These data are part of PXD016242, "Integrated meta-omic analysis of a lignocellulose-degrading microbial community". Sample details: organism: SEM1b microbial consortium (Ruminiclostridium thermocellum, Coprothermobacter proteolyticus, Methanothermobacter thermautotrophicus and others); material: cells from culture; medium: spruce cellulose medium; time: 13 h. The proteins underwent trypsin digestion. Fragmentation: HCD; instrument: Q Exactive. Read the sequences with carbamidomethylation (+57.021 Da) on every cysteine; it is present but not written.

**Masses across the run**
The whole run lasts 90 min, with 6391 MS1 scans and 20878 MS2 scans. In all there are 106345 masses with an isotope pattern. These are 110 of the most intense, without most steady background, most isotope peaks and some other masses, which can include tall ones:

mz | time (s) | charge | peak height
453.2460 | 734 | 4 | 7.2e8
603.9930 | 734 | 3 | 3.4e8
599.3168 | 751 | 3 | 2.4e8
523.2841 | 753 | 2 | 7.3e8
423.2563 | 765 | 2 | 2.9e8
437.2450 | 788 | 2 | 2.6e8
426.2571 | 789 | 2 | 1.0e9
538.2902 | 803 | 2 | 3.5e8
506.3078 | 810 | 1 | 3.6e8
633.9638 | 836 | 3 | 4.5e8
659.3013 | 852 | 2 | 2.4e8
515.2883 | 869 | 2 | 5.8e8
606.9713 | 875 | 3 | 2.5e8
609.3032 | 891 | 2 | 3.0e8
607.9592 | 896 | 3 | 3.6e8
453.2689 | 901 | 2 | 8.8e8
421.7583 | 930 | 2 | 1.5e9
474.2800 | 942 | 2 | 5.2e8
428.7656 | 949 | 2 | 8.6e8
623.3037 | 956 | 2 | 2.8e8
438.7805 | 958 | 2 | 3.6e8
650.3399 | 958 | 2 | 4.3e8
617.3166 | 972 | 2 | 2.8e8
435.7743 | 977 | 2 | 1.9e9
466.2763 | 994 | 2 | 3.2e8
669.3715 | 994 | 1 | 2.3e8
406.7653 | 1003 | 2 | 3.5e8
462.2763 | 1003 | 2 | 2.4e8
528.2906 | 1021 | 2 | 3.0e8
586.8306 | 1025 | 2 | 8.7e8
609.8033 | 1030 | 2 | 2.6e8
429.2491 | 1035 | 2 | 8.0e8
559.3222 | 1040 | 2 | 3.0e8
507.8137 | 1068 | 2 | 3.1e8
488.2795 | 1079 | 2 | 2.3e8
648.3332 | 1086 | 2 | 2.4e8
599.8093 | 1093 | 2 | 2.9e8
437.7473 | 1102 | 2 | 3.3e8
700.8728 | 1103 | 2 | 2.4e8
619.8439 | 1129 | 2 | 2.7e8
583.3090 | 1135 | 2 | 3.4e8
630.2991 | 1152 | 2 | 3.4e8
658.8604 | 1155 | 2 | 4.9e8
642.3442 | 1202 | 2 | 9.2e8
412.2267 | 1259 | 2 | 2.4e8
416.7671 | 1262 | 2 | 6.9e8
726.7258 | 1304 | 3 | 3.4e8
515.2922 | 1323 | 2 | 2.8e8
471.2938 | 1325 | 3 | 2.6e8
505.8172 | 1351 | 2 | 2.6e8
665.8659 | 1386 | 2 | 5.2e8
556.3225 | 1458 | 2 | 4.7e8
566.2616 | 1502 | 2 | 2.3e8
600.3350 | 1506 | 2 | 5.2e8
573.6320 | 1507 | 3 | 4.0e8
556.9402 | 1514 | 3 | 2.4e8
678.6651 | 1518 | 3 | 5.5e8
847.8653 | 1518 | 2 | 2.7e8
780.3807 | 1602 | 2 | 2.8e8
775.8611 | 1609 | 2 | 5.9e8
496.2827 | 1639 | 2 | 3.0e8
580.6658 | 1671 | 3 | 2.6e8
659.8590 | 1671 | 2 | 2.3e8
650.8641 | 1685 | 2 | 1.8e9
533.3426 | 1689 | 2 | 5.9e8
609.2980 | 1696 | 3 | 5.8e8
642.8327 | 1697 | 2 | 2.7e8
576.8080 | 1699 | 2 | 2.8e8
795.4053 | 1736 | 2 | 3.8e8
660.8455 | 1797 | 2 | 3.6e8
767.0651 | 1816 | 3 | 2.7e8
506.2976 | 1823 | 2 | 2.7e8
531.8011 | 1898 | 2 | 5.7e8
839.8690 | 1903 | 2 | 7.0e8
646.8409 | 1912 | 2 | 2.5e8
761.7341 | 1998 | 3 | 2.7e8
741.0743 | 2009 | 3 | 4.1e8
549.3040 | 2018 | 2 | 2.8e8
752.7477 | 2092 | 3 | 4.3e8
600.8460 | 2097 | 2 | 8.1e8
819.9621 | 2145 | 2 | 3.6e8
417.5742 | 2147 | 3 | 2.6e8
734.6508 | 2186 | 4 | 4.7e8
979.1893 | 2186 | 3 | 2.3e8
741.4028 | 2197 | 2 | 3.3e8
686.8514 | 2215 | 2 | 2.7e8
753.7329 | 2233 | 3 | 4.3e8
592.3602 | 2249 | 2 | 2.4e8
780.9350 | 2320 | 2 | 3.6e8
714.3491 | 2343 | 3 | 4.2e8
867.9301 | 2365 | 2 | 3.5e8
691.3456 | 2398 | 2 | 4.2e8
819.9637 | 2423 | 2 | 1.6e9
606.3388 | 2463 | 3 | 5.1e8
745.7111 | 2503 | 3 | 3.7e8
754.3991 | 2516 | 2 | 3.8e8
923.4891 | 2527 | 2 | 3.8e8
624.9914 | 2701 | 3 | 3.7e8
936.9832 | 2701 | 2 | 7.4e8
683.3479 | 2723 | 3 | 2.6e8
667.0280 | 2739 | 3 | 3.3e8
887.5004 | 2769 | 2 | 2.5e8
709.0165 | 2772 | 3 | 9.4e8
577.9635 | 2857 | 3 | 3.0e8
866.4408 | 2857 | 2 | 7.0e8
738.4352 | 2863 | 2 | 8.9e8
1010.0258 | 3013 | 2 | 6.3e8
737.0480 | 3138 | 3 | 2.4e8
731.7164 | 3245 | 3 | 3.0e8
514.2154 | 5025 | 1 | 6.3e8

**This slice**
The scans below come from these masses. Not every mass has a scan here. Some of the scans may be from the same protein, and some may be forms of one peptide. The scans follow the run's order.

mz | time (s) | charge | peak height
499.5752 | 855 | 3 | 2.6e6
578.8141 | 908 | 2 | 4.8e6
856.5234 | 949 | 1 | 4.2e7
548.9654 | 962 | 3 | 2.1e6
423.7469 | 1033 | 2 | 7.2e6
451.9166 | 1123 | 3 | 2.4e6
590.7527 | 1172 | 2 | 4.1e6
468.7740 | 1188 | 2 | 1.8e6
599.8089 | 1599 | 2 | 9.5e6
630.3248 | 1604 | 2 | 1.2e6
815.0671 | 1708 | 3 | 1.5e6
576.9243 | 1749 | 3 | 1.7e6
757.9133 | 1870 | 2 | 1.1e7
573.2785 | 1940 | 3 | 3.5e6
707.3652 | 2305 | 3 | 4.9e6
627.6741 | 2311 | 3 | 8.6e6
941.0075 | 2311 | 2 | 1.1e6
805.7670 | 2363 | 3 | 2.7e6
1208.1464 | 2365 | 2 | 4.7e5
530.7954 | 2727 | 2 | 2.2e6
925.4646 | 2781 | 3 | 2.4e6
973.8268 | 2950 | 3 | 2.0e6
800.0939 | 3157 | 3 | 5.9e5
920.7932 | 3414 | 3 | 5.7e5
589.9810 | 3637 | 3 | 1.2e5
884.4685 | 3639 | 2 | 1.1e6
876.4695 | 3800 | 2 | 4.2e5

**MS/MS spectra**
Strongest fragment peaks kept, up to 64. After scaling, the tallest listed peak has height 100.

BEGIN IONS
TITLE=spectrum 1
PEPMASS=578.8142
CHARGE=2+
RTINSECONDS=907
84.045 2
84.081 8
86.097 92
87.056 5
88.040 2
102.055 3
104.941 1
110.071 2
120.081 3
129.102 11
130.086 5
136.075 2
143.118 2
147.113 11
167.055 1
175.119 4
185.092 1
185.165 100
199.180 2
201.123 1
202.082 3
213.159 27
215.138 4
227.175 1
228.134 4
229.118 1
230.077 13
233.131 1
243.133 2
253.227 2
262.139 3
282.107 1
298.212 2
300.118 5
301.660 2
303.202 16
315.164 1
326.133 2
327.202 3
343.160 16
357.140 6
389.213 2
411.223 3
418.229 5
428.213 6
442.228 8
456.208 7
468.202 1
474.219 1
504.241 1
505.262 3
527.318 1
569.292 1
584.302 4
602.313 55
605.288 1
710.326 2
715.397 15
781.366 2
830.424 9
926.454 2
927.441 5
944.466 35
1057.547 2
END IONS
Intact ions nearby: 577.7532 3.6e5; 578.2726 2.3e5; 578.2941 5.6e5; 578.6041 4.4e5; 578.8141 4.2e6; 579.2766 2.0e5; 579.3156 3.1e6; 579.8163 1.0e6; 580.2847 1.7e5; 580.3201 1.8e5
Putative peptide: VINDLPSDGVK [0.99]
Peak labels:
- y1, 147.113
- y3, 303.202
- y4, 418.229
- y5, 505.262
- y6, 602.313
- y6^2+, 301.660
- y7, 715.397
- y8, 830.424
- y9, 944.466
- y10, 1057.547
- b2, 213.159
- b3, 327.202
- b4, 442.228
- y1-H2O, 129.102
- y1-NH3, 130.086
- y6-H2O, 584.302
- y9-H2O, 926.454
- y9-NH3, 927.441
- a2, 185.165
- internal-PS, 185.092
- internal-DL-CO, 201.123
- internal-ND-CO, 202.082
- internal-IN, 228.134
- internal-DL, 229.118
- internal-ND, 230.077
- internal-PSD-H2O, 282.107
- internal-PSD, 300.118
- internal-IND, 343.160
- internal-PSDG, 357.140
- internal-PSDGV, 456.208
- imm. K-NH3, 84.081
- imm. L/I, 86.097
- imm. N, 87.056
- imm. D, 88.040

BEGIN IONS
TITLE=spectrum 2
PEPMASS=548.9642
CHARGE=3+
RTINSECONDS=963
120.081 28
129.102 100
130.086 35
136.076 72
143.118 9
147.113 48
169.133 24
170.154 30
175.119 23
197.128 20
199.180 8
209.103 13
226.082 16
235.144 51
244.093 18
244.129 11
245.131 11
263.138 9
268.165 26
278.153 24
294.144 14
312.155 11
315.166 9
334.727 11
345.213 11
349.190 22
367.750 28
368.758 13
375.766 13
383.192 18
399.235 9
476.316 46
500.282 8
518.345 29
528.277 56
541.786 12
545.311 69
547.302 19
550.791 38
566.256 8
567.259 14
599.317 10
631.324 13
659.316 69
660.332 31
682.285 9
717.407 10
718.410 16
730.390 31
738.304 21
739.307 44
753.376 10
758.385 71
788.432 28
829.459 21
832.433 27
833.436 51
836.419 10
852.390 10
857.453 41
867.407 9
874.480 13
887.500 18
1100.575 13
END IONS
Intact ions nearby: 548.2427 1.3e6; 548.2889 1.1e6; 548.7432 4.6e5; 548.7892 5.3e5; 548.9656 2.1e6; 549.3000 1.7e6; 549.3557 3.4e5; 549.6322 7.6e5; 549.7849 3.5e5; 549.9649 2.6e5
Putative peptide: RIEEMVVKDPVAMK [0.99]
Peak labels:
- y1, 147.113
- y2, 278.153
- y3, 349.190
- y5, 545.311
- y6, 660.332
- y7, 788.432
- y8, 887.500
- b3, 399.235
- b4, 528.277
- b5, 659.316
- b6, 758.385
- b7, 857.453
- b9, 1100.575
- b9^2+, 550.791
- b10^2+, 599.317
- y1-H2O, 129.102
- y1-NH3, 130.086
- b9-H2O^2+, 541.786
- a4, 500.282
- a5, 631.324
- a6, 730.390
- a7, 829.459
- internal-PVA, 268.165
- internal-DPV, 312.155
- internal-DPVA, 383.192

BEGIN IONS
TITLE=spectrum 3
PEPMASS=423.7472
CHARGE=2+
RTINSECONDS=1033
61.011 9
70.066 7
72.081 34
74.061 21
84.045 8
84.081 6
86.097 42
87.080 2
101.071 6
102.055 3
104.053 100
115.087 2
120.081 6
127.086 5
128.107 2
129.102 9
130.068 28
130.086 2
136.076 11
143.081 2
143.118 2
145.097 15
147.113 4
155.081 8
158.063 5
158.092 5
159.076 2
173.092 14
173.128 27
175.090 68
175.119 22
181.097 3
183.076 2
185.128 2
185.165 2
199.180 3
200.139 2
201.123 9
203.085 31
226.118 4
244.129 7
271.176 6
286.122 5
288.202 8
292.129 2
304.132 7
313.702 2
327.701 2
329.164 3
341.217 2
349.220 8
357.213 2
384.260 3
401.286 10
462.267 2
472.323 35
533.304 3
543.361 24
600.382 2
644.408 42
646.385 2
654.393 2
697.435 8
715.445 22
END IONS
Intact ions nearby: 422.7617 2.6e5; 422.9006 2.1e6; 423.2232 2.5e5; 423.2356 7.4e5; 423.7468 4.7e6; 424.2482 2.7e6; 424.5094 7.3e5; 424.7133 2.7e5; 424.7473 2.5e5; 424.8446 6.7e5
Putative peptide: MATAAILR [0.99]
Peak labels:
- y1, 175.119
- y2, 288.202
- y3, 401.286
- y4, 472.323
- y5, 543.361
- y6, 644.408
- y7, 715.445
- b2, 203.085
- b3, 304.132
- y1-NH3, 158.092
- y2-NH3, 271.176
- y3-NH3, 384.260
- y6-H2O^2+, 313.702
- y7-H2O, 697.435
- y7-H2O^2+, 349.220
- b3-H2O, 286.122
- a2, 175.090
- internal-AA-CO, 115.087
- internal-AA, 143.081
- internal-AT-CO, 145.097
- internal-AT-H2O, 155.081
- internal-AT, 173.092
- internal-AI, 185.128
- internal-ATA-H2O, 226.118
- internal-ATA, 244.129
- internal-TAAI, 357.213
- imm. T, 74.061
- imm. L/I, 86.097
- imm. M, 104.053

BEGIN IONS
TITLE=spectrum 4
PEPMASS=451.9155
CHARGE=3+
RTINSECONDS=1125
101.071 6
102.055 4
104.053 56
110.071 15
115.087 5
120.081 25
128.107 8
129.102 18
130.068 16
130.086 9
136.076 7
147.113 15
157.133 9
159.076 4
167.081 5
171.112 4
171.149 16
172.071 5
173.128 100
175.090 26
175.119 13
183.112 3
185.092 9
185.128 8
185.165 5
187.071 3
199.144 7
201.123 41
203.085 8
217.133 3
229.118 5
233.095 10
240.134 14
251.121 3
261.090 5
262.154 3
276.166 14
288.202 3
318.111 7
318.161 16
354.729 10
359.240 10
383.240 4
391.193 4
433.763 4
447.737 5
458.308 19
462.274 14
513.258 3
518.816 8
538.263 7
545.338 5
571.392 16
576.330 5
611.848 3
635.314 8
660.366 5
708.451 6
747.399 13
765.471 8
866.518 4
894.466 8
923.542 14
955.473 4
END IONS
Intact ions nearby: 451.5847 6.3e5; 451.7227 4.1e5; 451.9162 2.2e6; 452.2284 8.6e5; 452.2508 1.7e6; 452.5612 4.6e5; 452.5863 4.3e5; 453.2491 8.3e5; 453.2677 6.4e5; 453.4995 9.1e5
Putative peptide: MADIGTGHIVALR [0.99]
Peak labels:
- y1, 175.119
- y2, 288.202
- y3, 359.240
- y4, 458.308
- y5, 571.392
- y6, 708.451
- y6^2+, 354.729
- y7, 765.471
- y7^2+, 383.240
- y8, 866.518
- y8^2+, 433.763
- y9, 923.542
- y9^2+, 462.274
- y10^2+, 518.816
- y11^2+, 576.330
- y12^2+, 611.848
- b2, 203.085
- b3, 318.111
- a2, 175.090
- imm. M, 104.053
- imm. H, 110.071

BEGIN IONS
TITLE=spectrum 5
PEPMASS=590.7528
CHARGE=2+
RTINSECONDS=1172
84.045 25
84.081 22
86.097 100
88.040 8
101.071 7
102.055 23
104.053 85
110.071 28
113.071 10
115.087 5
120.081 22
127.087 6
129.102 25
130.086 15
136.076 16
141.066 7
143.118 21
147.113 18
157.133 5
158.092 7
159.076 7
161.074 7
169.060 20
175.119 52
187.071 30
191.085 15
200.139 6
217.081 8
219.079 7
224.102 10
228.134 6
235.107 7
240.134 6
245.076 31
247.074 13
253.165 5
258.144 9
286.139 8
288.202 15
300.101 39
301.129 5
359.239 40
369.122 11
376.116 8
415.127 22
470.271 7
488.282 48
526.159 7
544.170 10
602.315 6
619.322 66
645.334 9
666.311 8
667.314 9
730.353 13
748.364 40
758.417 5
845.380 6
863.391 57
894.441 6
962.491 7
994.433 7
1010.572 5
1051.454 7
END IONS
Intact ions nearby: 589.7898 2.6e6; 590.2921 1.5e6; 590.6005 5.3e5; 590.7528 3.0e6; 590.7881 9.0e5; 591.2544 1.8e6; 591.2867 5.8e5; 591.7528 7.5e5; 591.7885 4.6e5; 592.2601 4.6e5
Putative peptide: EGMDEMEALR [0.99]
Peak labels:
- y1, 175.119
- y2, 288.202
- y3, 359.239
- y4, 488.282
- y5, 619.322
- y6, 748.364
- y7, 863.391
- y8, 994.433
- y9, 1051.454
- b2, 187.071
- y1-NH3, 158.092
- y4-H2O, 470.271
- y6-H2O, 730.353
- y7-H2O, 845.380
- b2-H2O, 169.060
- b3-H2O, 300.101
- b4-H2O, 415.127
- b5-H2O, 544.170
- a1, 102.055
- a2, 159.076
- internal-DE-CO, 217.081
- internal-MD-CO, 219.079
- internal-DE, 245.076
- internal-MD, 247.074
- internal-MDE, 376.116
- imm. E-H2O, 84.045
- imm. L/I, 86.097
- imm. D, 88.040
- imm. M, 104.053

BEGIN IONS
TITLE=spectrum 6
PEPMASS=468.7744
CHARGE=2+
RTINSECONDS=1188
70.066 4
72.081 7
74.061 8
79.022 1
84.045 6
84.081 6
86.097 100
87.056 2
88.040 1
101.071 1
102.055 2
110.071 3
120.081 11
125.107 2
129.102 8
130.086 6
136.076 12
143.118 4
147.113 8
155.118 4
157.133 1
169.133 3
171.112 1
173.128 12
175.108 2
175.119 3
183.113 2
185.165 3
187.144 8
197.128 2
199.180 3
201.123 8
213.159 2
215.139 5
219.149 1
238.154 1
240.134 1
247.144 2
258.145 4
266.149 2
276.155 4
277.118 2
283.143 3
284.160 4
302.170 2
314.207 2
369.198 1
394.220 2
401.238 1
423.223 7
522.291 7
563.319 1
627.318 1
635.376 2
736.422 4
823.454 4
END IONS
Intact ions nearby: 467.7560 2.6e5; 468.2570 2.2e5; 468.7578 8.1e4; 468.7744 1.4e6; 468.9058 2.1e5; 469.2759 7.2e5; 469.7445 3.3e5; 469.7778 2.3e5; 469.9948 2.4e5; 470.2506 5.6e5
Putative peptide: LSTIVFEK [0.99]
Peak labels:
- y1, 147.113
- y2, 276.155
- y3, 423.223
- y4, 522.291
- y5, 635.376
- y6, 736.422
- y7, 823.454
- b2, 201.123
- b3, 302.170
- y1-H2O, 129.102
- y1-NH3, 130.086
- y2-H2O, 258.145
- b2-H2O, 183.113
- b3-H2O, 284.160
- a2, 173.128
- internal-IV-CO, 185.165
- internal-TI-CO, 187.144
- internal-TI-H2O, 197.128
- internal-IV, 213.159
- internal-TI, 215.139
- internal-VF-CO, 219.149
- internal-VF, 247.144
- internal-FE, 277.118
- internal-TIV, 314.207
- internal-STIV, 401.238
- imm. V, 72.081
- imm. T, 74.061
- imm. E-H2O, 84.045
- imm. K-NH3, 84.081
- imm. L/I, 86.097
- imm. E, 102.055
- imm. F, 120.081

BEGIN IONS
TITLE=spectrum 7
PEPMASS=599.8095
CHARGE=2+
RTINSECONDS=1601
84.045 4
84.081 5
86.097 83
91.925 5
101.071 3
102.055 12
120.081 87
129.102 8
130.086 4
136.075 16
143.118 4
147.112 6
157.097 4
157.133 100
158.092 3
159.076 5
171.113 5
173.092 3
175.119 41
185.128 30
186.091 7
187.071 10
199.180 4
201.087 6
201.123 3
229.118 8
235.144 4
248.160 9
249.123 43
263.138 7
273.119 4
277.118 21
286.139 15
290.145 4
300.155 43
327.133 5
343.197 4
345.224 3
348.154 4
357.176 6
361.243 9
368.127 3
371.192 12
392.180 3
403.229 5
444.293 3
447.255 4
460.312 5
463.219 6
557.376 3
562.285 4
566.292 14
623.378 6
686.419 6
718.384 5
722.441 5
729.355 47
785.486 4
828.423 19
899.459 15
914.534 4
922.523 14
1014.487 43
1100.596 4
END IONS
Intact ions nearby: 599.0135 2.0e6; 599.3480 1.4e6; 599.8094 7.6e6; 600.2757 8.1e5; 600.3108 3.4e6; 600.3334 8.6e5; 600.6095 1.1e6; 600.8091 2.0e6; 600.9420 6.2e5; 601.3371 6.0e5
Putative peptide: AIDAVYYLDR [0.99]
Peak labels:
- y1, 175.119
- y2, 290.145
- y3, 403.229
- y4, 566.292
- y5, 729.355
- y6, 828.423
- y7, 899.459
- y8, 1014.487
- b2, 185.128
- b3, 300.155
- b4, 371.192
- y1-NH3, 158.092
- y2-NH3, 273.119
- a2, 157.133
- a4, 343.197
- internal-AV-CO, 143.118
- internal-DA-CO, 159.076
- internal-AV, 171.113
- internal-DA, 187.071
- internal-ID-CO, 201.123
- internal-ID, 229.118
- internal-VY-CO, 235.144
- internal-VY, 263.138
- internal-DAV, 286.139
- internal-YY, 327.133
- internal-YLD, 392.180
- imm. L/I, 86.097
- imm. Y, 136.075
Probably mixed in: FEAEVYVLTK [z=2] - y1 147.112, y2 248.160, b2 277.118, b3 348.154, y3 361.243, y4 460.312, y5 623.378, y6 722.441, y8 922.523

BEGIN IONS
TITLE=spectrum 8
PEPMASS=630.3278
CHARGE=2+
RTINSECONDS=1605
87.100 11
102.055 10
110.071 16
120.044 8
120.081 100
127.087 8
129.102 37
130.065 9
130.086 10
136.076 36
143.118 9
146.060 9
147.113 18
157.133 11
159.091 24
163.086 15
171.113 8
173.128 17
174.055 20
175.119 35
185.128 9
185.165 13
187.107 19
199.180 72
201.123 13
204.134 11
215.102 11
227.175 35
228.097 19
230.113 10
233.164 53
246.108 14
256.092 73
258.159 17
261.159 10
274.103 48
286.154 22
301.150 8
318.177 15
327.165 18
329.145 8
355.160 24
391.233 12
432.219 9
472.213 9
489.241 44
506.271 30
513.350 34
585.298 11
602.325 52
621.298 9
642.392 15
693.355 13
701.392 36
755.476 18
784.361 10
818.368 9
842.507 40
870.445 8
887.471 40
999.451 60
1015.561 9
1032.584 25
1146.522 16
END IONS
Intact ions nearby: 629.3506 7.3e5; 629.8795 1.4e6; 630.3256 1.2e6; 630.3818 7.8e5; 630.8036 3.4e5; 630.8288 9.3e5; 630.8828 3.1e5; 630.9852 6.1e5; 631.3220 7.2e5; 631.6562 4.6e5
Putative peptide: DGTVWVLGNNGK [0.90]
Peak labels:
- y1, 147.113
- y2, 204.134
- y3, 318.177
- y4, 432.219
- y5, 489.241
- y6, 602.325
- y7, 701.392
- y8, 887.471
- b3, 274.103
- y1-H2O, 129.102
- y1-NH3, 130.086
- y2-NH3, 187.107
- y3-NH3, 301.150
- y5-NH3, 472.213
- y6-NH3, 585.298
- y8-NH3, 870.445
- b3-H2O, 256.092
- b4-H2O, 355.160
- a3, 246.108
- imm. W, 159.091

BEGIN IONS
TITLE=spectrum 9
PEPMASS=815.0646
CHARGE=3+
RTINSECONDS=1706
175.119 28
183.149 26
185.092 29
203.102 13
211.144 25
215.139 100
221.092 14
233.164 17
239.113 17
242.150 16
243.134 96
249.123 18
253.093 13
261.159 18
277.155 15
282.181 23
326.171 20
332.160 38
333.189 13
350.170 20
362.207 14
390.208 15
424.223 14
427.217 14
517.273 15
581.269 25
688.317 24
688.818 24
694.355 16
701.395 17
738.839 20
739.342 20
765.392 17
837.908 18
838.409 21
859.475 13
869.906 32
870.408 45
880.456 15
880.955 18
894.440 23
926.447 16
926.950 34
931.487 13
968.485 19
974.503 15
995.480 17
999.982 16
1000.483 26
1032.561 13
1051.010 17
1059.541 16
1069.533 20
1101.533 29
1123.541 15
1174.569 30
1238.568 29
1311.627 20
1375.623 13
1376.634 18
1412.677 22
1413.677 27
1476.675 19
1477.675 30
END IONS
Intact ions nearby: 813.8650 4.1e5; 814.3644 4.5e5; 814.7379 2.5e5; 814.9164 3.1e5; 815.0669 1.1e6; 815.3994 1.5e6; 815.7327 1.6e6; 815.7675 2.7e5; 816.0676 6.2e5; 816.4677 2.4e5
Putative peptide: unidentified

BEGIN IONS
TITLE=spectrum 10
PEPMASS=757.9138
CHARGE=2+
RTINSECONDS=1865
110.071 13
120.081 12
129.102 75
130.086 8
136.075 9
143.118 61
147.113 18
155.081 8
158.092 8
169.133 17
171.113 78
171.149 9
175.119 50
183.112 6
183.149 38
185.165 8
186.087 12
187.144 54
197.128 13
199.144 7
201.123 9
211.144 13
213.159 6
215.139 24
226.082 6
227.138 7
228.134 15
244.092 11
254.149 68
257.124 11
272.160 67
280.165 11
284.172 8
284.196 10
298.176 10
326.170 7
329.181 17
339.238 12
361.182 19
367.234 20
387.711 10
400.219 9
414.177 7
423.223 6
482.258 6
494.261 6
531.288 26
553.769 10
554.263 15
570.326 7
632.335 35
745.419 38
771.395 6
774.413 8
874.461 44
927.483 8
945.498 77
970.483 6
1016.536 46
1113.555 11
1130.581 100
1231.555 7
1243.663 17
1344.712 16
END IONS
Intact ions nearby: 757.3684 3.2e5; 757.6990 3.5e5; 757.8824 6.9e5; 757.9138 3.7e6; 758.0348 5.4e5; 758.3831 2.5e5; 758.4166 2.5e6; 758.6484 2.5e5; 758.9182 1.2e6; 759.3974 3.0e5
Putative peptide: AVTINAAELTGIADR [0.99]
Peak labels:
- y1, 175.119
- y3, 361.182
- y5, 531.288
- y6, 632.335
- y7, 745.419
- y8, 874.461
- y9, 945.498
- y10, 1016.536
- y11, 1130.581
- y12, 1243.663
- y13, 1344.712
- b2, 171.113
- b3, 272.160
- b6, 570.326
- y1-NH3, 158.092
- y9-H2O, 927.483
- y11-NH3, 1113.555
- b3-H2O, 254.149
- b4-H2O, 367.234
- b5-NH3, 482.258
- a2, 143.118
- internal-VT-H2O, 183.112
- internal-NA, 186.087
- internal-TI-CO, 187.144
- internal-TI-H2O, 197.128
- internal-VT, 201.123
- internal-TI, 215.139
- internal-IN, 228.134
- internal-NAA, 257.124
- internal-TIN, 329.181
- internal-TINA, 400.219

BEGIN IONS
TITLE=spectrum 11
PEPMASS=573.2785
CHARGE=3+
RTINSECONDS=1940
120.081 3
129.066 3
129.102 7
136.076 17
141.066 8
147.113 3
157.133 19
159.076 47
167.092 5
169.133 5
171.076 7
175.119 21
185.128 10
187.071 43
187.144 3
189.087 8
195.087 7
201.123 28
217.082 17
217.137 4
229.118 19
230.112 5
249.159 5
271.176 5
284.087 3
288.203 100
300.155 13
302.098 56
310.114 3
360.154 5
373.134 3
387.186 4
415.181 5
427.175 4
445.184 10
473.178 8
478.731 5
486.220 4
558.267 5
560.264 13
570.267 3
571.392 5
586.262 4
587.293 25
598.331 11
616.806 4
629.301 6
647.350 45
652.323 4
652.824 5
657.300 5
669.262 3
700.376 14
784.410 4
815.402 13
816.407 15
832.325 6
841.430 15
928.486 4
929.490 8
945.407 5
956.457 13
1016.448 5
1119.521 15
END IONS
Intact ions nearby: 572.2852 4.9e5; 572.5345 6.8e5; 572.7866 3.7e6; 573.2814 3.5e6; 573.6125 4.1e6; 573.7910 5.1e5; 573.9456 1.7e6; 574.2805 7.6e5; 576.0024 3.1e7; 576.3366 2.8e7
Putative peptide: DADIAIYDGHPFDIR [0.99]
Peak labels:
- y1, 175.119
- y2, 288.203
- y5, 647.350
- y6, 784.410
- y7, 841.430
- y8, 956.457
- y8^2+, 478.731
- y9, 1119.521
- y9^2+, 560.264
- y10^2+, 616.806
- y11^2+, 652.323
- b2, 187.071
- b3, 302.098
- b4, 415.181
- b5, 486.220
- y2-NH3, 271.176
- b3-H2O, 284.087
- a2, 159.076
- a4, 387.186
- internal-IA-CO, 157.133
- internal-GH-CO, 167.092
- internal-IA, 185.128
- internal-GH, 195.087
- internal-DI-CO, 201.123
- internal-DI, 229.118
- internal-ADI, 300.155
- internal-DGH, 310.114
- internal-PFD, 360.154
- internal-YDGH, 473.178
- imm. F, 120.081
- imm. Y, 136.076
- y11^2+ isotope, 652.824
Probably mixed in: TDIDLPWER [z=2] - b2 217.082, y4 587.293, y5 700.376, y6 815.402, y7 928.486

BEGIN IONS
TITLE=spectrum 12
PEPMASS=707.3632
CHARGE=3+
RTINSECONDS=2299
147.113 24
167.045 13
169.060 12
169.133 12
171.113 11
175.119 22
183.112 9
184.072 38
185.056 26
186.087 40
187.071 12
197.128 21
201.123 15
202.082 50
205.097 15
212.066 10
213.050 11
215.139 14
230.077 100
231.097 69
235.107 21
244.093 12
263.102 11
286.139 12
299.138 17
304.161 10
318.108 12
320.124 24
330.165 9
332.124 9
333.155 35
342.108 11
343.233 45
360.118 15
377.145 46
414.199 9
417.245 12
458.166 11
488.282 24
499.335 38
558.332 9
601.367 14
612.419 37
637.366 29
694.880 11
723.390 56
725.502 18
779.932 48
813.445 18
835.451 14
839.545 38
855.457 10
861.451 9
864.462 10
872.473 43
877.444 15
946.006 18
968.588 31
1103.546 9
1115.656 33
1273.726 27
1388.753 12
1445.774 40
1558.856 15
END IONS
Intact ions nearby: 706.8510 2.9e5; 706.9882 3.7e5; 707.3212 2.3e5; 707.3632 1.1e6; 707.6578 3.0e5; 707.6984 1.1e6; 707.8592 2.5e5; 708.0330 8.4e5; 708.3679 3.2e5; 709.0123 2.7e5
Putative peptide: NDFGQLGDGTFENILRPVK [0.99]
Peak labels:
- y1, 147.113
- y3, 343.233
- y4, 499.335
- y5, 612.419
- y6, 725.502
- y7, 839.545
- y8, 968.588
- y9, 1115.656
- y9^2+, 558.332
- y11, 1273.726
- y11^2+, 637.366
- y12, 1388.753
- y12^2+, 694.880
- y13, 1445.774
- y13^2+, 723.390
- y14, 1558.856
- y14^2+, 779.932
- y16^2+, 872.473
- y17^2+, 946.006
- b2, 230.077
- b3, 377.145
- y15-NH3^2+, 835.451
- b2-H2O, 212.066
- b2-NH3, 213.050
- b3-NH3, 360.118
- a2, 202.082
- internal-PV-CO, 169.133
- internal-LG, 171.113
- internal-GQ, 186.087
- internal-PV, 197.128
- internal-FG, 205.097
- internal-DF-CO, 235.107
- internal-EN, 244.093
- internal-DF, 263.102
- internal-LGD, 286.139
- internal-DFG, 320.124
- internal-FGQ, 333.155
- internal-QLGD, 414.199

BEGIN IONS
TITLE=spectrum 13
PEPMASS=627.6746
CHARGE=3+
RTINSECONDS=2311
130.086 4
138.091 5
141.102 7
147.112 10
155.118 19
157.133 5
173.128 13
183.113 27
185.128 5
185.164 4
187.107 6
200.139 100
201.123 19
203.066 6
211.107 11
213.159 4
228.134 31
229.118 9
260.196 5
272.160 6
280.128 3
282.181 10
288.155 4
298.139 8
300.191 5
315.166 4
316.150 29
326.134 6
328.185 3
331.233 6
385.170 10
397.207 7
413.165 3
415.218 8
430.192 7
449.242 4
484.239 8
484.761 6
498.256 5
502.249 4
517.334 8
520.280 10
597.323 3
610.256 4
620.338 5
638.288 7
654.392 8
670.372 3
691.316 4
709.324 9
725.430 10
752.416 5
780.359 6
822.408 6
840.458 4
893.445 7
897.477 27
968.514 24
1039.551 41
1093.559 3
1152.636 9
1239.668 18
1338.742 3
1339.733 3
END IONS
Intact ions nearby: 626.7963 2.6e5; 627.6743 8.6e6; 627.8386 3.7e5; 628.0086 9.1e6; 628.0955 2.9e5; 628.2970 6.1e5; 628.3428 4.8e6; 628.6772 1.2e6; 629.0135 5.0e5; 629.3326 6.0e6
Putative peptide: NLSDIVSIAAGDAHSVALK [0.99]
Peak labels:
- y1, 147.112
- y2, 260.196
- y3, 331.233
- y5, 517.334
- y6, 654.392
- y7, 725.430
- y8, 840.458
- y9, 897.477
- y9^2+, 449.242
- y10, 968.514
- y10^2+, 484.761
- y11, 1039.551
- y11^2+, 520.280
- y12, 1152.636
- y13, 1239.668
- y13^2+, 620.338
- y14, 1338.742
- b2, 228.134
- b3, 315.166
- b4, 430.192
- y1-NH3, 130.086
- b2-NH3, 211.107
- b3-NH3, 298.139
- b4-NH3, 413.165
- a2, 200.139
- internal-IA-CO, 157.133
- internal-LS-CO, 173.128
- internal-LS-H2O, 183.113
- internal-IA, 185.128
- internal-IV-CO, 185.164
- internal-VS, 187.107
- internal-LS, 201.123
- internal-SD, 203.066
- internal-IV, 213.159
- internal-DI, 229.118
- internal-SIA, 272.160
- internal-IVS-H2O, 282.181
- internal-IVS, 300.191
- internal-LSD, 316.150
- internal-DIV, 328.185
- internal-SDIV, 415.218

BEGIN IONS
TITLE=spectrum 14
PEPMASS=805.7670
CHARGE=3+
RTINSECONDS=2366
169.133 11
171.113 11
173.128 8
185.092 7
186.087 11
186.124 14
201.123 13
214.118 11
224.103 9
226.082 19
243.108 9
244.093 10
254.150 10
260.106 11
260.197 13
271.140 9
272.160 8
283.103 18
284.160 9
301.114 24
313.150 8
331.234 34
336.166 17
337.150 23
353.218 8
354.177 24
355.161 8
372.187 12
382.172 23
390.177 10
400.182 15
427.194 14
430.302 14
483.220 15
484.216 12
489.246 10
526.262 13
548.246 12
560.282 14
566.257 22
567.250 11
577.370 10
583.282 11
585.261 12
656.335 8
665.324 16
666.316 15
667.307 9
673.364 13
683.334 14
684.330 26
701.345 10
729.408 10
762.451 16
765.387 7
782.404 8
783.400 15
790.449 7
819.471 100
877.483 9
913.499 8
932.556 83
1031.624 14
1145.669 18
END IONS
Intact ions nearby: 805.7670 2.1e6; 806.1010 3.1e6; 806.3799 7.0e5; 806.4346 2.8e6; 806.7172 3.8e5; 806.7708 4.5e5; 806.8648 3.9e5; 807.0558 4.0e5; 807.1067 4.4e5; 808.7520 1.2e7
Putative peptide: ENGVTTVVTGPGSANVIGGQFVALK [0.99]
Peak labels:
- y2, 260.197
- y3, 331.234
- y4, 430.302
- y5, 577.370
- y6^2+, 353.218
- y7, 762.451
- y8, 819.471
- y9, 932.556
- y10, 1031.624
- y11, 1145.669
- y15^2+, 729.408
- b2, 244.093
- b3, 301.114
- b4, 400.182
- b7, 701.345
- b2-H2O, 226.082
- b3-H2O, 283.103
- b4-H2O, 382.172
- b5-H2O, 483.220
- b7-H2O, 683.334
- b8-H2O, 782.404
- a4, 372.187
- internal-IG, 171.113
- internal-VT-CO, 173.128
- internal-AN, 186.087
- internal-NV-CO, 186.124
- internal-VT, 201.123
- internal-NV, 214.118
- internal-GGQ, 243.108
- internal-NGV, 271.140
- internal-TGPG, 313.150
- internal-GGQF, 390.177
- internal-PGSAN, 427.194
- internal-PGSANV, 526.262

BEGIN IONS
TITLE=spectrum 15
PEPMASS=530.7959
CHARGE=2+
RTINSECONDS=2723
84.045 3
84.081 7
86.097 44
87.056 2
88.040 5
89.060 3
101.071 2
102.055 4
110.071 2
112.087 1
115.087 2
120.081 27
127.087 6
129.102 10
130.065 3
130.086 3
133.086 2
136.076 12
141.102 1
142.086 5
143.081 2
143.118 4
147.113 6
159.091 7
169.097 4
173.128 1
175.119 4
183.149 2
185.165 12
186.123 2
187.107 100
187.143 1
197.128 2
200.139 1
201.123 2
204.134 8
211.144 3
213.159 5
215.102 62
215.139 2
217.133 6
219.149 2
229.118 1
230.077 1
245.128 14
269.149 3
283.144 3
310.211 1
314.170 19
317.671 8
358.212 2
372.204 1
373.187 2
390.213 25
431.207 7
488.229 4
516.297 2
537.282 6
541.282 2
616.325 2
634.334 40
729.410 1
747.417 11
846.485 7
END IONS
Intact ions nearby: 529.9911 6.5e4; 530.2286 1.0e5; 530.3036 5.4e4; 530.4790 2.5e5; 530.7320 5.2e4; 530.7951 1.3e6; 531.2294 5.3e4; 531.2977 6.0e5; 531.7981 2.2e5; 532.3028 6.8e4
Putative peptide: DVVLPFWGK [0.99]
Peak labels:
- y1, 147.113
- y2, 204.134
- y3, 390.213
- y4, 537.282
- y5, 634.334
- y5^2+, 317.671
- y6, 747.417
- y7, 846.485
- b2, 215.102
- b3, 314.170
- y1-H2O, 129.102
- y1-NH3, 130.086
- y2-H2O, 186.123
- y3-H2O, 372.204
- y3-NH3, 373.187
- a1, 88.040
- a2, 187.107
- internal-LP-CO, 183.149
- internal-VL-CO, 185.165
- internal-LP, 211.144
- internal-VL, 213.159
- internal-PF-CO, 217.133
- internal-PF, 245.128
- internal-VLP, 310.211
- internal-LPF, 358.212
- internal-PFW, 431.207
- internal-PFWG, 488.229
- imm. K-NH3, 84.081
- imm. L/I, 86.097
- imm. F, 120.081
- imm. W, 159.091

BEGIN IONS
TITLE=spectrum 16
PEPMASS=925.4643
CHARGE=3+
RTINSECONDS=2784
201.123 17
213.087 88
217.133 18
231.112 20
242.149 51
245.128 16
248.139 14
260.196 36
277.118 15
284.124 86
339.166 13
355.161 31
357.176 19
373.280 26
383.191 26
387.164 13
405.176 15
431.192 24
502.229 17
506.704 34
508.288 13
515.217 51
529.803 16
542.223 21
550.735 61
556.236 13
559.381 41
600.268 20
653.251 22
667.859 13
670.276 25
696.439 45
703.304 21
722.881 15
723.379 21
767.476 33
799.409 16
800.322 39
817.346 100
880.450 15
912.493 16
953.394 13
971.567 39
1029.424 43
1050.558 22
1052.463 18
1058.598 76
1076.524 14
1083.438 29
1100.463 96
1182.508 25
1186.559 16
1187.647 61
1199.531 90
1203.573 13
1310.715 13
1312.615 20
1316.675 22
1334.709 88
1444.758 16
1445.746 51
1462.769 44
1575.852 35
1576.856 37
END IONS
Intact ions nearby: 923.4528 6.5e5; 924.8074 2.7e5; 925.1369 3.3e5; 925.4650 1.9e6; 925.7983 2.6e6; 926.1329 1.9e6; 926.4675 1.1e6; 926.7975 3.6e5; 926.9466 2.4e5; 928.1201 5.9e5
Putative peptide: PFGEASNNPDAVIQFESGFAHSVLLK [0.75]
Peak labels:
- y2, 260.196
- y3, 373.280
- y5, 559.381
- y6, 696.439
- y7, 767.476
- y9, 971.567
- y10, 1058.598
- y10^2+, 529.803
- y11, 1187.647
- y12, 1334.709
- y12^2+, 667.859
- y13, 1462.769
- y14, 1575.852
- b2, 245.128
- b4, 431.192
- b5, 502.229
- b7, 703.304
- b8, 817.346
- b10, 1029.424
- b11, 1100.463
- b12, 1199.531
- b13, 1312.615
- y13-H2O, 1444.758
- y13-NH3, 1445.746
- y13-H2O^2+, 722.881
- y13-NH3^2+, 723.379
- b8-NH3, 800.322
- b11-NH3, 1083.438
- b12-NH3, 1182.508
- a2, 217.133
- internal-PD, 213.087
- internal-IQ, 242.149
- internal-FE, 277.118
- internal-PDA, 284.124
- internal-PDAV, 383.191
- internal-ASNN, 387.164
- internal-QFE, 405.176
- y14 isotope, 1576.856

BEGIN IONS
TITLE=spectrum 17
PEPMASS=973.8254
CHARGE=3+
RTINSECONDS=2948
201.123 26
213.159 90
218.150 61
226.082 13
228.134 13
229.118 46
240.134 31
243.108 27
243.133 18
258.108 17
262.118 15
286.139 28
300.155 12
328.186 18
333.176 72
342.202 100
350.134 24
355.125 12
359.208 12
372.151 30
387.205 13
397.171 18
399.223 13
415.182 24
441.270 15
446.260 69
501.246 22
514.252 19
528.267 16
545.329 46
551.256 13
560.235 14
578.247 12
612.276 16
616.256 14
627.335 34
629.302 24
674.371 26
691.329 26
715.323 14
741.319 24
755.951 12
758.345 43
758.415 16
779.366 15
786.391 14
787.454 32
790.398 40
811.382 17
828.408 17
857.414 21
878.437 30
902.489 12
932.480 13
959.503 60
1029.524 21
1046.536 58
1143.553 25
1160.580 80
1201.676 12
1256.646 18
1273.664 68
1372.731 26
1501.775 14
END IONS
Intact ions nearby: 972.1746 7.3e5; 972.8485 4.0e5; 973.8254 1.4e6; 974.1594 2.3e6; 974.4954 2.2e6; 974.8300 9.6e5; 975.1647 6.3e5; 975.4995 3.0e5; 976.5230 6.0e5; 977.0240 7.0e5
Putative peptide: IVEVGEYPAAFNQEVLNSGDLEVIDAK [0.99]
Peak labels:
- y2, 218.150
- y3, 333.176
- y4, 446.260
- y5, 545.329
- y6, 674.371
- y7, 787.454
- y8, 902.489
- y9, 959.503
- y10, 1046.536
- y11, 1160.580
- y12, 1273.664
- y13, 1372.731
- y14, 1501.775
- b2, 213.159
- b3, 342.202
- b4, 441.270
- b6, 627.335
- b7, 790.398
- b10, 1029.524
- y2-NH3, 201.123
- y11-NH3, 1143.553
- y12-NH3, 1256.646
- internal-LN, 228.134
- internal-VE, 229.118
- internal-PAA, 240.134
- internal-NQ, 243.108
- internal-LE, 243.133
- internal-QE, 258.108
- internal-FN, 262.118
- internal-EVG, 286.139
- internal-IDA, 300.155
- internal-VEV, 328.186
- internal-GEY, 350.134
- internal-NQE, 372.151
- internal-PAAF, 387.205
- internal-VIDA, 399.223
- internal-EVGE, 415.182
- internal-PAAFN, 501.246
- internal-PAAFNQ, 629.302

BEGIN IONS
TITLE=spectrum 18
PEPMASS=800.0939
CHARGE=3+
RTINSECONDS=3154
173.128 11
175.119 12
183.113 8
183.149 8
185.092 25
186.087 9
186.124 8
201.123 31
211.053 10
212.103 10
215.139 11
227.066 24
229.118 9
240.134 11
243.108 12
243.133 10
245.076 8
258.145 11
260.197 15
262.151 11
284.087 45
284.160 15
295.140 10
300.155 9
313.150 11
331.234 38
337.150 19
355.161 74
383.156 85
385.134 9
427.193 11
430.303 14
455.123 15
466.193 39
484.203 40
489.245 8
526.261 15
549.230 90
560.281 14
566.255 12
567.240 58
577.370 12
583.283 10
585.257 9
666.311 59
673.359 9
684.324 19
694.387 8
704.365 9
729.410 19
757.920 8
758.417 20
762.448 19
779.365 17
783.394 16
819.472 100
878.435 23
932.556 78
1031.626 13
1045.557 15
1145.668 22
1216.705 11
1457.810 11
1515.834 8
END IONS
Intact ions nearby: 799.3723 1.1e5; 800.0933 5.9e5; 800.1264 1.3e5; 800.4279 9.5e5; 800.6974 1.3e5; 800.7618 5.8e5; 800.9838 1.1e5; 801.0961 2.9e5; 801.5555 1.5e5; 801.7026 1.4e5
Relative to scan 14, the neutral mass is about 17.02 Da lighter. Recurring here: that scan's y4, y5, y7, y8, y9, y10, y11 and y15^2+. Shifted by that mass: that scan's b2 to 227.066, b3 to 284.087, b4 to 383.156, b7 to 684.324.
Putative peptide: EN[-17.0265]GVTTVVTGPGSANVIGGQFVALK [0.70]
Peak labels:
- y2, 260.197
- y3, 331.234
- y4, 430.303
- y5, 577.370
- y7, 762.448
- y8, 819.472
- y9, 932.556
- y10, 1031.626
- y11, 1145.668
- y12, 1216.705
- y15, 1457.810
- y15^2+, 729.410
- y16^2+, 757.920
- b2, 227.066
- b3, 284.087
- b4, 383.156
- b5, 484.203
- b6, 585.257
- b7, 684.324
- b8, 783.394
- b5-H2O, 466.193
- b6-H2O, 567.240
- b7-H2O, 666.311
- a4, 355.161
- internal-VT-CO, 173.128
- internal-VT-H2O, 183.113
- internal-AN, 186.087
- internal-VT, 201.123
- internal-GPG, 212.103
- internal-GVT-H2O, 240.134
- internal-GGQ, 243.108
- internal-GVT, 258.145
- internal-TGPG, 313.150
- internal-PGSAN, 427.193
- internal-PGSANV, 526.261

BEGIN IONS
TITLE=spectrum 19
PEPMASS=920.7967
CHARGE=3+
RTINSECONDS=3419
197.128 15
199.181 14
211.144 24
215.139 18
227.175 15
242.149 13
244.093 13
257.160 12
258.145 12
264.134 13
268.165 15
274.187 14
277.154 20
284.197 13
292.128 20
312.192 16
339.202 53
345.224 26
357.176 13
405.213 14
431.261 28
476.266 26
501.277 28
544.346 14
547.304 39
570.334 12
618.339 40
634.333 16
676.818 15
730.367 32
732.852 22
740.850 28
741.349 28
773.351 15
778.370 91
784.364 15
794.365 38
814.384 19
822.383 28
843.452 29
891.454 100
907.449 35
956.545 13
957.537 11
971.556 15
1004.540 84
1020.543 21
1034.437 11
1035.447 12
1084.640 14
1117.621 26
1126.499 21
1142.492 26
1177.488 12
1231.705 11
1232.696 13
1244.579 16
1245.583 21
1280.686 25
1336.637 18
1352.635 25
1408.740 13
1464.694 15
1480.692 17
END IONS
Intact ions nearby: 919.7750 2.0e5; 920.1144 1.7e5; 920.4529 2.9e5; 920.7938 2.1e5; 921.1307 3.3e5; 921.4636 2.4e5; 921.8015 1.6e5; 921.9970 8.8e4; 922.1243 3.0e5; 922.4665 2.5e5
Putative peptide: VAIM[+15.9949]TDHPCTPIQYLILCAAMAVR [0.99]
Peak labels:
- y2, 274.187
- y3, 345.224
- y4, 476.266
- y5, 547.304
- y6, 618.339
- y7, 778.370
- y8, 891.454
- y9, 1004.540
- y10, 1117.621
- y11, 1280.686
- y12, 1408.740
- b3, 284.197
- b7, 784.364
- b10, 1142.492
- b12, 1352.635
- b12^2+, 676.818
- b13, 1480.692
- b13^2+, 740.850
- b14^2+, 822.383
- y2-NH3, 257.160
- internal-LI-CO, 199.181
- internal-PI, 211.144
- internal-LI, 227.175
- internal-IQ, 242.149
- internal-QY-CO, 264.134
- internal-YL, 277.154
- internal-QY, 292.128
- internal-TPI, 312.192
- internal-PIQ, 339.202
- internal-IQY, 405.213
- b13^2+ isotope, 741.349

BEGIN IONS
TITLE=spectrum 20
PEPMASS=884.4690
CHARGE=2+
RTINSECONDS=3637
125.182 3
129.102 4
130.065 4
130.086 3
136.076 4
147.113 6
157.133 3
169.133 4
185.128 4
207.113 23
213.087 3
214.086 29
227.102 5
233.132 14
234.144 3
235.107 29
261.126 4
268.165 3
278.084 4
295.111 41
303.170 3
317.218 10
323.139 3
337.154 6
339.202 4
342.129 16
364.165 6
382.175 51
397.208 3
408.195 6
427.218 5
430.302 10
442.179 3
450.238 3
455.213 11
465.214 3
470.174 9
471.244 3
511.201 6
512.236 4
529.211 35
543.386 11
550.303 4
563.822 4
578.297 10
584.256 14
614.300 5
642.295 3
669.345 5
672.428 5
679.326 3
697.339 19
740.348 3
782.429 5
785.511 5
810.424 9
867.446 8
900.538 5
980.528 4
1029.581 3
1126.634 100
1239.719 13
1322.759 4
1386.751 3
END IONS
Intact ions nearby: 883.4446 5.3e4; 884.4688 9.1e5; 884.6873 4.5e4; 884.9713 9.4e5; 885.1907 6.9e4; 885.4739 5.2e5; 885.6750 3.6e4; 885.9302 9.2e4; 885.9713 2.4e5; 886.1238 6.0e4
Putative peptide: SFFM[+15.9949]IPEDIELLGLK [0.99]
Peak labels:
- y1, 147.113
- y3, 317.218
- y4, 430.302
- y5, 543.386
- y6, 672.428
- y7, 785.511
- y8, 900.538
- y9, 1029.581
- y10, 1126.634
- y10^2+, 563.822
- y11, 1239.719
- y12, 1386.751
- b2, 235.107
- b3, 382.175
- b4, 529.211
- b5, 642.295
- y1-H2O, 129.102
- y1-NH3, 130.086
- y12-CH4SO, 1322.759
- b3-H2O, 364.165
- b4-CH4SO, 465.214
- b4-H2O, 511.201
- b5-CH4SO, 578.297
- a2, 207.113
- a5, 614.300
- internal-PE, 227.102
- internal-M[+15.9949]I-CO, 233.132
- internal-M[+15.9949]I, 261.126
- internal-FM[+15.9949], 295.111
- internal-PED, 342.129
- internal-FM[+15.9949]I, 408.195
- internal-FFM[+15.9949], 442.179
- internal-IPED, 455.213
- internal-DIEL, 471.244
- internal-PEDIE, 584.256
- internal-PEDIEL, 697.339

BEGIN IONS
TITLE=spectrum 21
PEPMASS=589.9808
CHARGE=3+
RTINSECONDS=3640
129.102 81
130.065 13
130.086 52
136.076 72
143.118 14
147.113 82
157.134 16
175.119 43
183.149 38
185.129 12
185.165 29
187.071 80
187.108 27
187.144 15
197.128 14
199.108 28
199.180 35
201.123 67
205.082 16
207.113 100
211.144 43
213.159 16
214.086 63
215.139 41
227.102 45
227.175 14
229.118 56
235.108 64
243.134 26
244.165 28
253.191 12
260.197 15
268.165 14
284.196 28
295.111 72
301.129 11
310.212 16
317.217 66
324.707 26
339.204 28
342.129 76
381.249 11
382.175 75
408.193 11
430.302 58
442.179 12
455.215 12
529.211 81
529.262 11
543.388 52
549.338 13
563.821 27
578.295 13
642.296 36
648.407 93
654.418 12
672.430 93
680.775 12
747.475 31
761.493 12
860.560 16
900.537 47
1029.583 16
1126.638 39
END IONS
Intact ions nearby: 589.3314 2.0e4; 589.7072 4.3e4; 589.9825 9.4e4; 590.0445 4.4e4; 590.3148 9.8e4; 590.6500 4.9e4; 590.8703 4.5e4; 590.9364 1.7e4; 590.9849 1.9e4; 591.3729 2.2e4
The same neutral mass as scan 20, in a different charge state and at about the same time. Recurring here: that scan's y3, y4, y5, y6, y8, y9, y10 and y10^2+.
Putative peptide: SFFM[+15.9949]IPEDIELLGLK [0.99]
Peak labels:
- y1, 147.113
- y2, 260.197
- y3, 317.217
- y4, 430.302
- y5, 543.388
- y6, 672.430
- y8, 900.537
- y9, 1029.583
- y10, 1126.638
- y10^2+, 563.821
- b2, 235.108
- b3, 382.175
- b4, 529.211
- b5, 642.296
- y1-H2O, 129.102
- y1-NH3, 130.086
- y6-H2O, 654.418
- b5-CH4SO, 578.295
- a2, 207.113
- internal-LLG, 284.196
- internal-PED, 342.129
- internal-FM[+15.9949]I, 408.193
- internal-FFM[+15.9949], 442.179
- internal-IPED, 455.215

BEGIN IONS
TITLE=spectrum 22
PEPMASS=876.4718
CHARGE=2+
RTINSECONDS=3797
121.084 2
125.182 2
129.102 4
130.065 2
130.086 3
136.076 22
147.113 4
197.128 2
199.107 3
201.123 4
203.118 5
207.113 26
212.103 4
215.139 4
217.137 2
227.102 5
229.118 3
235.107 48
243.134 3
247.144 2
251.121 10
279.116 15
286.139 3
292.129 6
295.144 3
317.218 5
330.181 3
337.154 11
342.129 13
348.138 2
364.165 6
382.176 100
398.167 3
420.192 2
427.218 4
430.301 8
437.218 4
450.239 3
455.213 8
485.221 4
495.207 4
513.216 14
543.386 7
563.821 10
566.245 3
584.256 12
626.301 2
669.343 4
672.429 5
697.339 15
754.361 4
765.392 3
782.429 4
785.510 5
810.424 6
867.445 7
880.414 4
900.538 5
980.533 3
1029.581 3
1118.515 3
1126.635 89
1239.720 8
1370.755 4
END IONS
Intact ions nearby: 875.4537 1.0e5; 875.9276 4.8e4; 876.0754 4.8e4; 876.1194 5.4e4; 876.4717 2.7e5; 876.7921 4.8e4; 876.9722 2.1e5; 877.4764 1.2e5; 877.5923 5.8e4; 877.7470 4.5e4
Against scan 21, this peptide measures about 15.99 Da lighter. The peaks in common include that scan's y3, y4, y5, y6, y8, y9, y10 and y10^2+. Shifted by that mass: that scan's b4 to 513.216, b5 to 626.301.
Putative peptide: SFFMIPEDIELLGLK [0.99]
Peak labels:
- y1, 147.113
- y3, 317.218
- y4, 430.301
- y5, 543.386
- y6, 672.429
- y7, 785.510
- y8, 900.538
- y9, 1029.581
- y10, 1126.635
- y10^2+, 563.821
- y11, 1239.720
- y12, 1370.755
- b2, 235.107
- b3, 382.176
- b4, 513.216
- b5, 626.301
- y1-H2O, 129.102
- y1-NH3, 130.086
- b3-H2O, 364.165
- b4-H2O, 495.207
- a2, 207.113
- a4, 485.221
- internal-PE-CO, 199.107
- internal-DI-CO, 201.123
- internal-IE-CO, 215.139
- internal-PE, 227.102
- internal-DI, 229.118
- internal-IE, 243.134
- internal-FM-CO, 251.121
- internal-FM, 279.116
- internal-FF, 295.144
- internal-PED, 342.129
- internal-IPED, 455.213
- internal-PEDIE, 584.256
- internal-PEDIEL, 697.339

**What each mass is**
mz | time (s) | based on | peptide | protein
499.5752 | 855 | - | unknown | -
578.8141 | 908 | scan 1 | VINDLPSDGVK | Dockerin type 1 (A3DC18)
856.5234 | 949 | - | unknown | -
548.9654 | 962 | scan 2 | RIEEMVVKDPVAMK | Amidohydrolase (A3DGB9)
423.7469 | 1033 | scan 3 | MATAAILR | Amidohydrolase (A3DGB9)
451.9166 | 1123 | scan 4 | MADIGTGHIVALR | Dockerin type 1 (A3DC18)
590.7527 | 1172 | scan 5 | EGMDEMEALR | Amidohydrolase (A3DGB9)
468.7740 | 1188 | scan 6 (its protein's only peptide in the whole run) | LSTIVFEK | trxB1 (rests on one peptide)
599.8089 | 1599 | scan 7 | AIDAVYYLDR | Amidohydrolase (A3DGB9)
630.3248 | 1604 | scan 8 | DGTVWVLGNNGK | Dockerin type 1 (A3DC18)
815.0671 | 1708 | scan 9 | unknown | -
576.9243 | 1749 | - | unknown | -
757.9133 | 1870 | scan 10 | AVTINAAELTGIADR | Amidohydrolase (A3DGB9)
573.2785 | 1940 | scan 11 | DADIAIYDGHPFDIR | Amidohydrolase (A3DGB9)
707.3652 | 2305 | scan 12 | NDFGQLGDGTFENILRPVK | Dockerin type 1 (A3DC18)
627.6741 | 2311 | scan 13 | NLSDIVSIAAGDAHSVALK | Dockerin type 1 (A3DC18)
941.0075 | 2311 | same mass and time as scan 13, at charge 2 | NLSDIVSIAAGDAHSVALK | Dockerin type 1 (A3DC18)
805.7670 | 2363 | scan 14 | ENGVTTVVTGPGSANVIGGQFVALK | Amidohydrolase (A3DGB9)
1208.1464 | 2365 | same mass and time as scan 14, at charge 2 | ENGVTTVVTGPGSANVIGGQFVALK | Amidohydrolase (A3DGB9)
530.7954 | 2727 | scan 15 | DVVLPFWGK | MurF, putative (B5Y8C3)
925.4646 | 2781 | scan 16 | PFGEASNNPDAVIQFESGFAHSVLLK (uncertain) | -
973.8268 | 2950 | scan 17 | IVEVGEYPAAFNQEVLNSGDLEVIDAK | Amidohydrolase (A3DGB9)
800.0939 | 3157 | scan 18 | EN[-17.0265]GVTTVVTGPGSANVIGGQFVALK (uncertain) | Amidohydrolase (A3DGB9), if the peptide is right
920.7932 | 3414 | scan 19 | VAIM[+15.9949]TDHPCTPIQYLILCAAMAVR | Amidohydrolase (A3DGB9)
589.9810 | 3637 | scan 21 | SFFM[+15.9949]IPEDIELLGLK | MurF, putative (B5Y8C3)
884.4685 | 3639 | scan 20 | SFFM[+15.9949]IPEDIELLGLK | MurF, putative (B5Y8C3)
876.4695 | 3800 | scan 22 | SFFMIPEDIELLGLK | MurF, putative (B5Y8C3)

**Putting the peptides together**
- Scans 1, 4, 8, 12 and 13: 5 peptides of Dockerin type 1 (Cthe_0258, A3DC18, Acetivibrio thermocellus). These scans cover residues 61-71, 127-138, 266-278, 317-335 and 446-464 of its 469 residues.
- Scans 2, 3, 5, 7, 10, 11, 14, 17 and 19: 9 peptides of Amidohydrolase (Cthe_1777, A3DGB9, Acetivibrio thermocellus). These scans cover residues 29-55, 97-106, 113-137, 142-155, 177-184, 307-355 and 364-378 of its 400 residues. Scan 18 may belong here too.
- Scans 15, 20, 21 and 22: 2 peptides of MurF, putative (COPRO5265_0672, B5Y8C3, Coprothermobacter proteolyticus). These scans cover residues 257-265 and 407-421 of its 440 residues.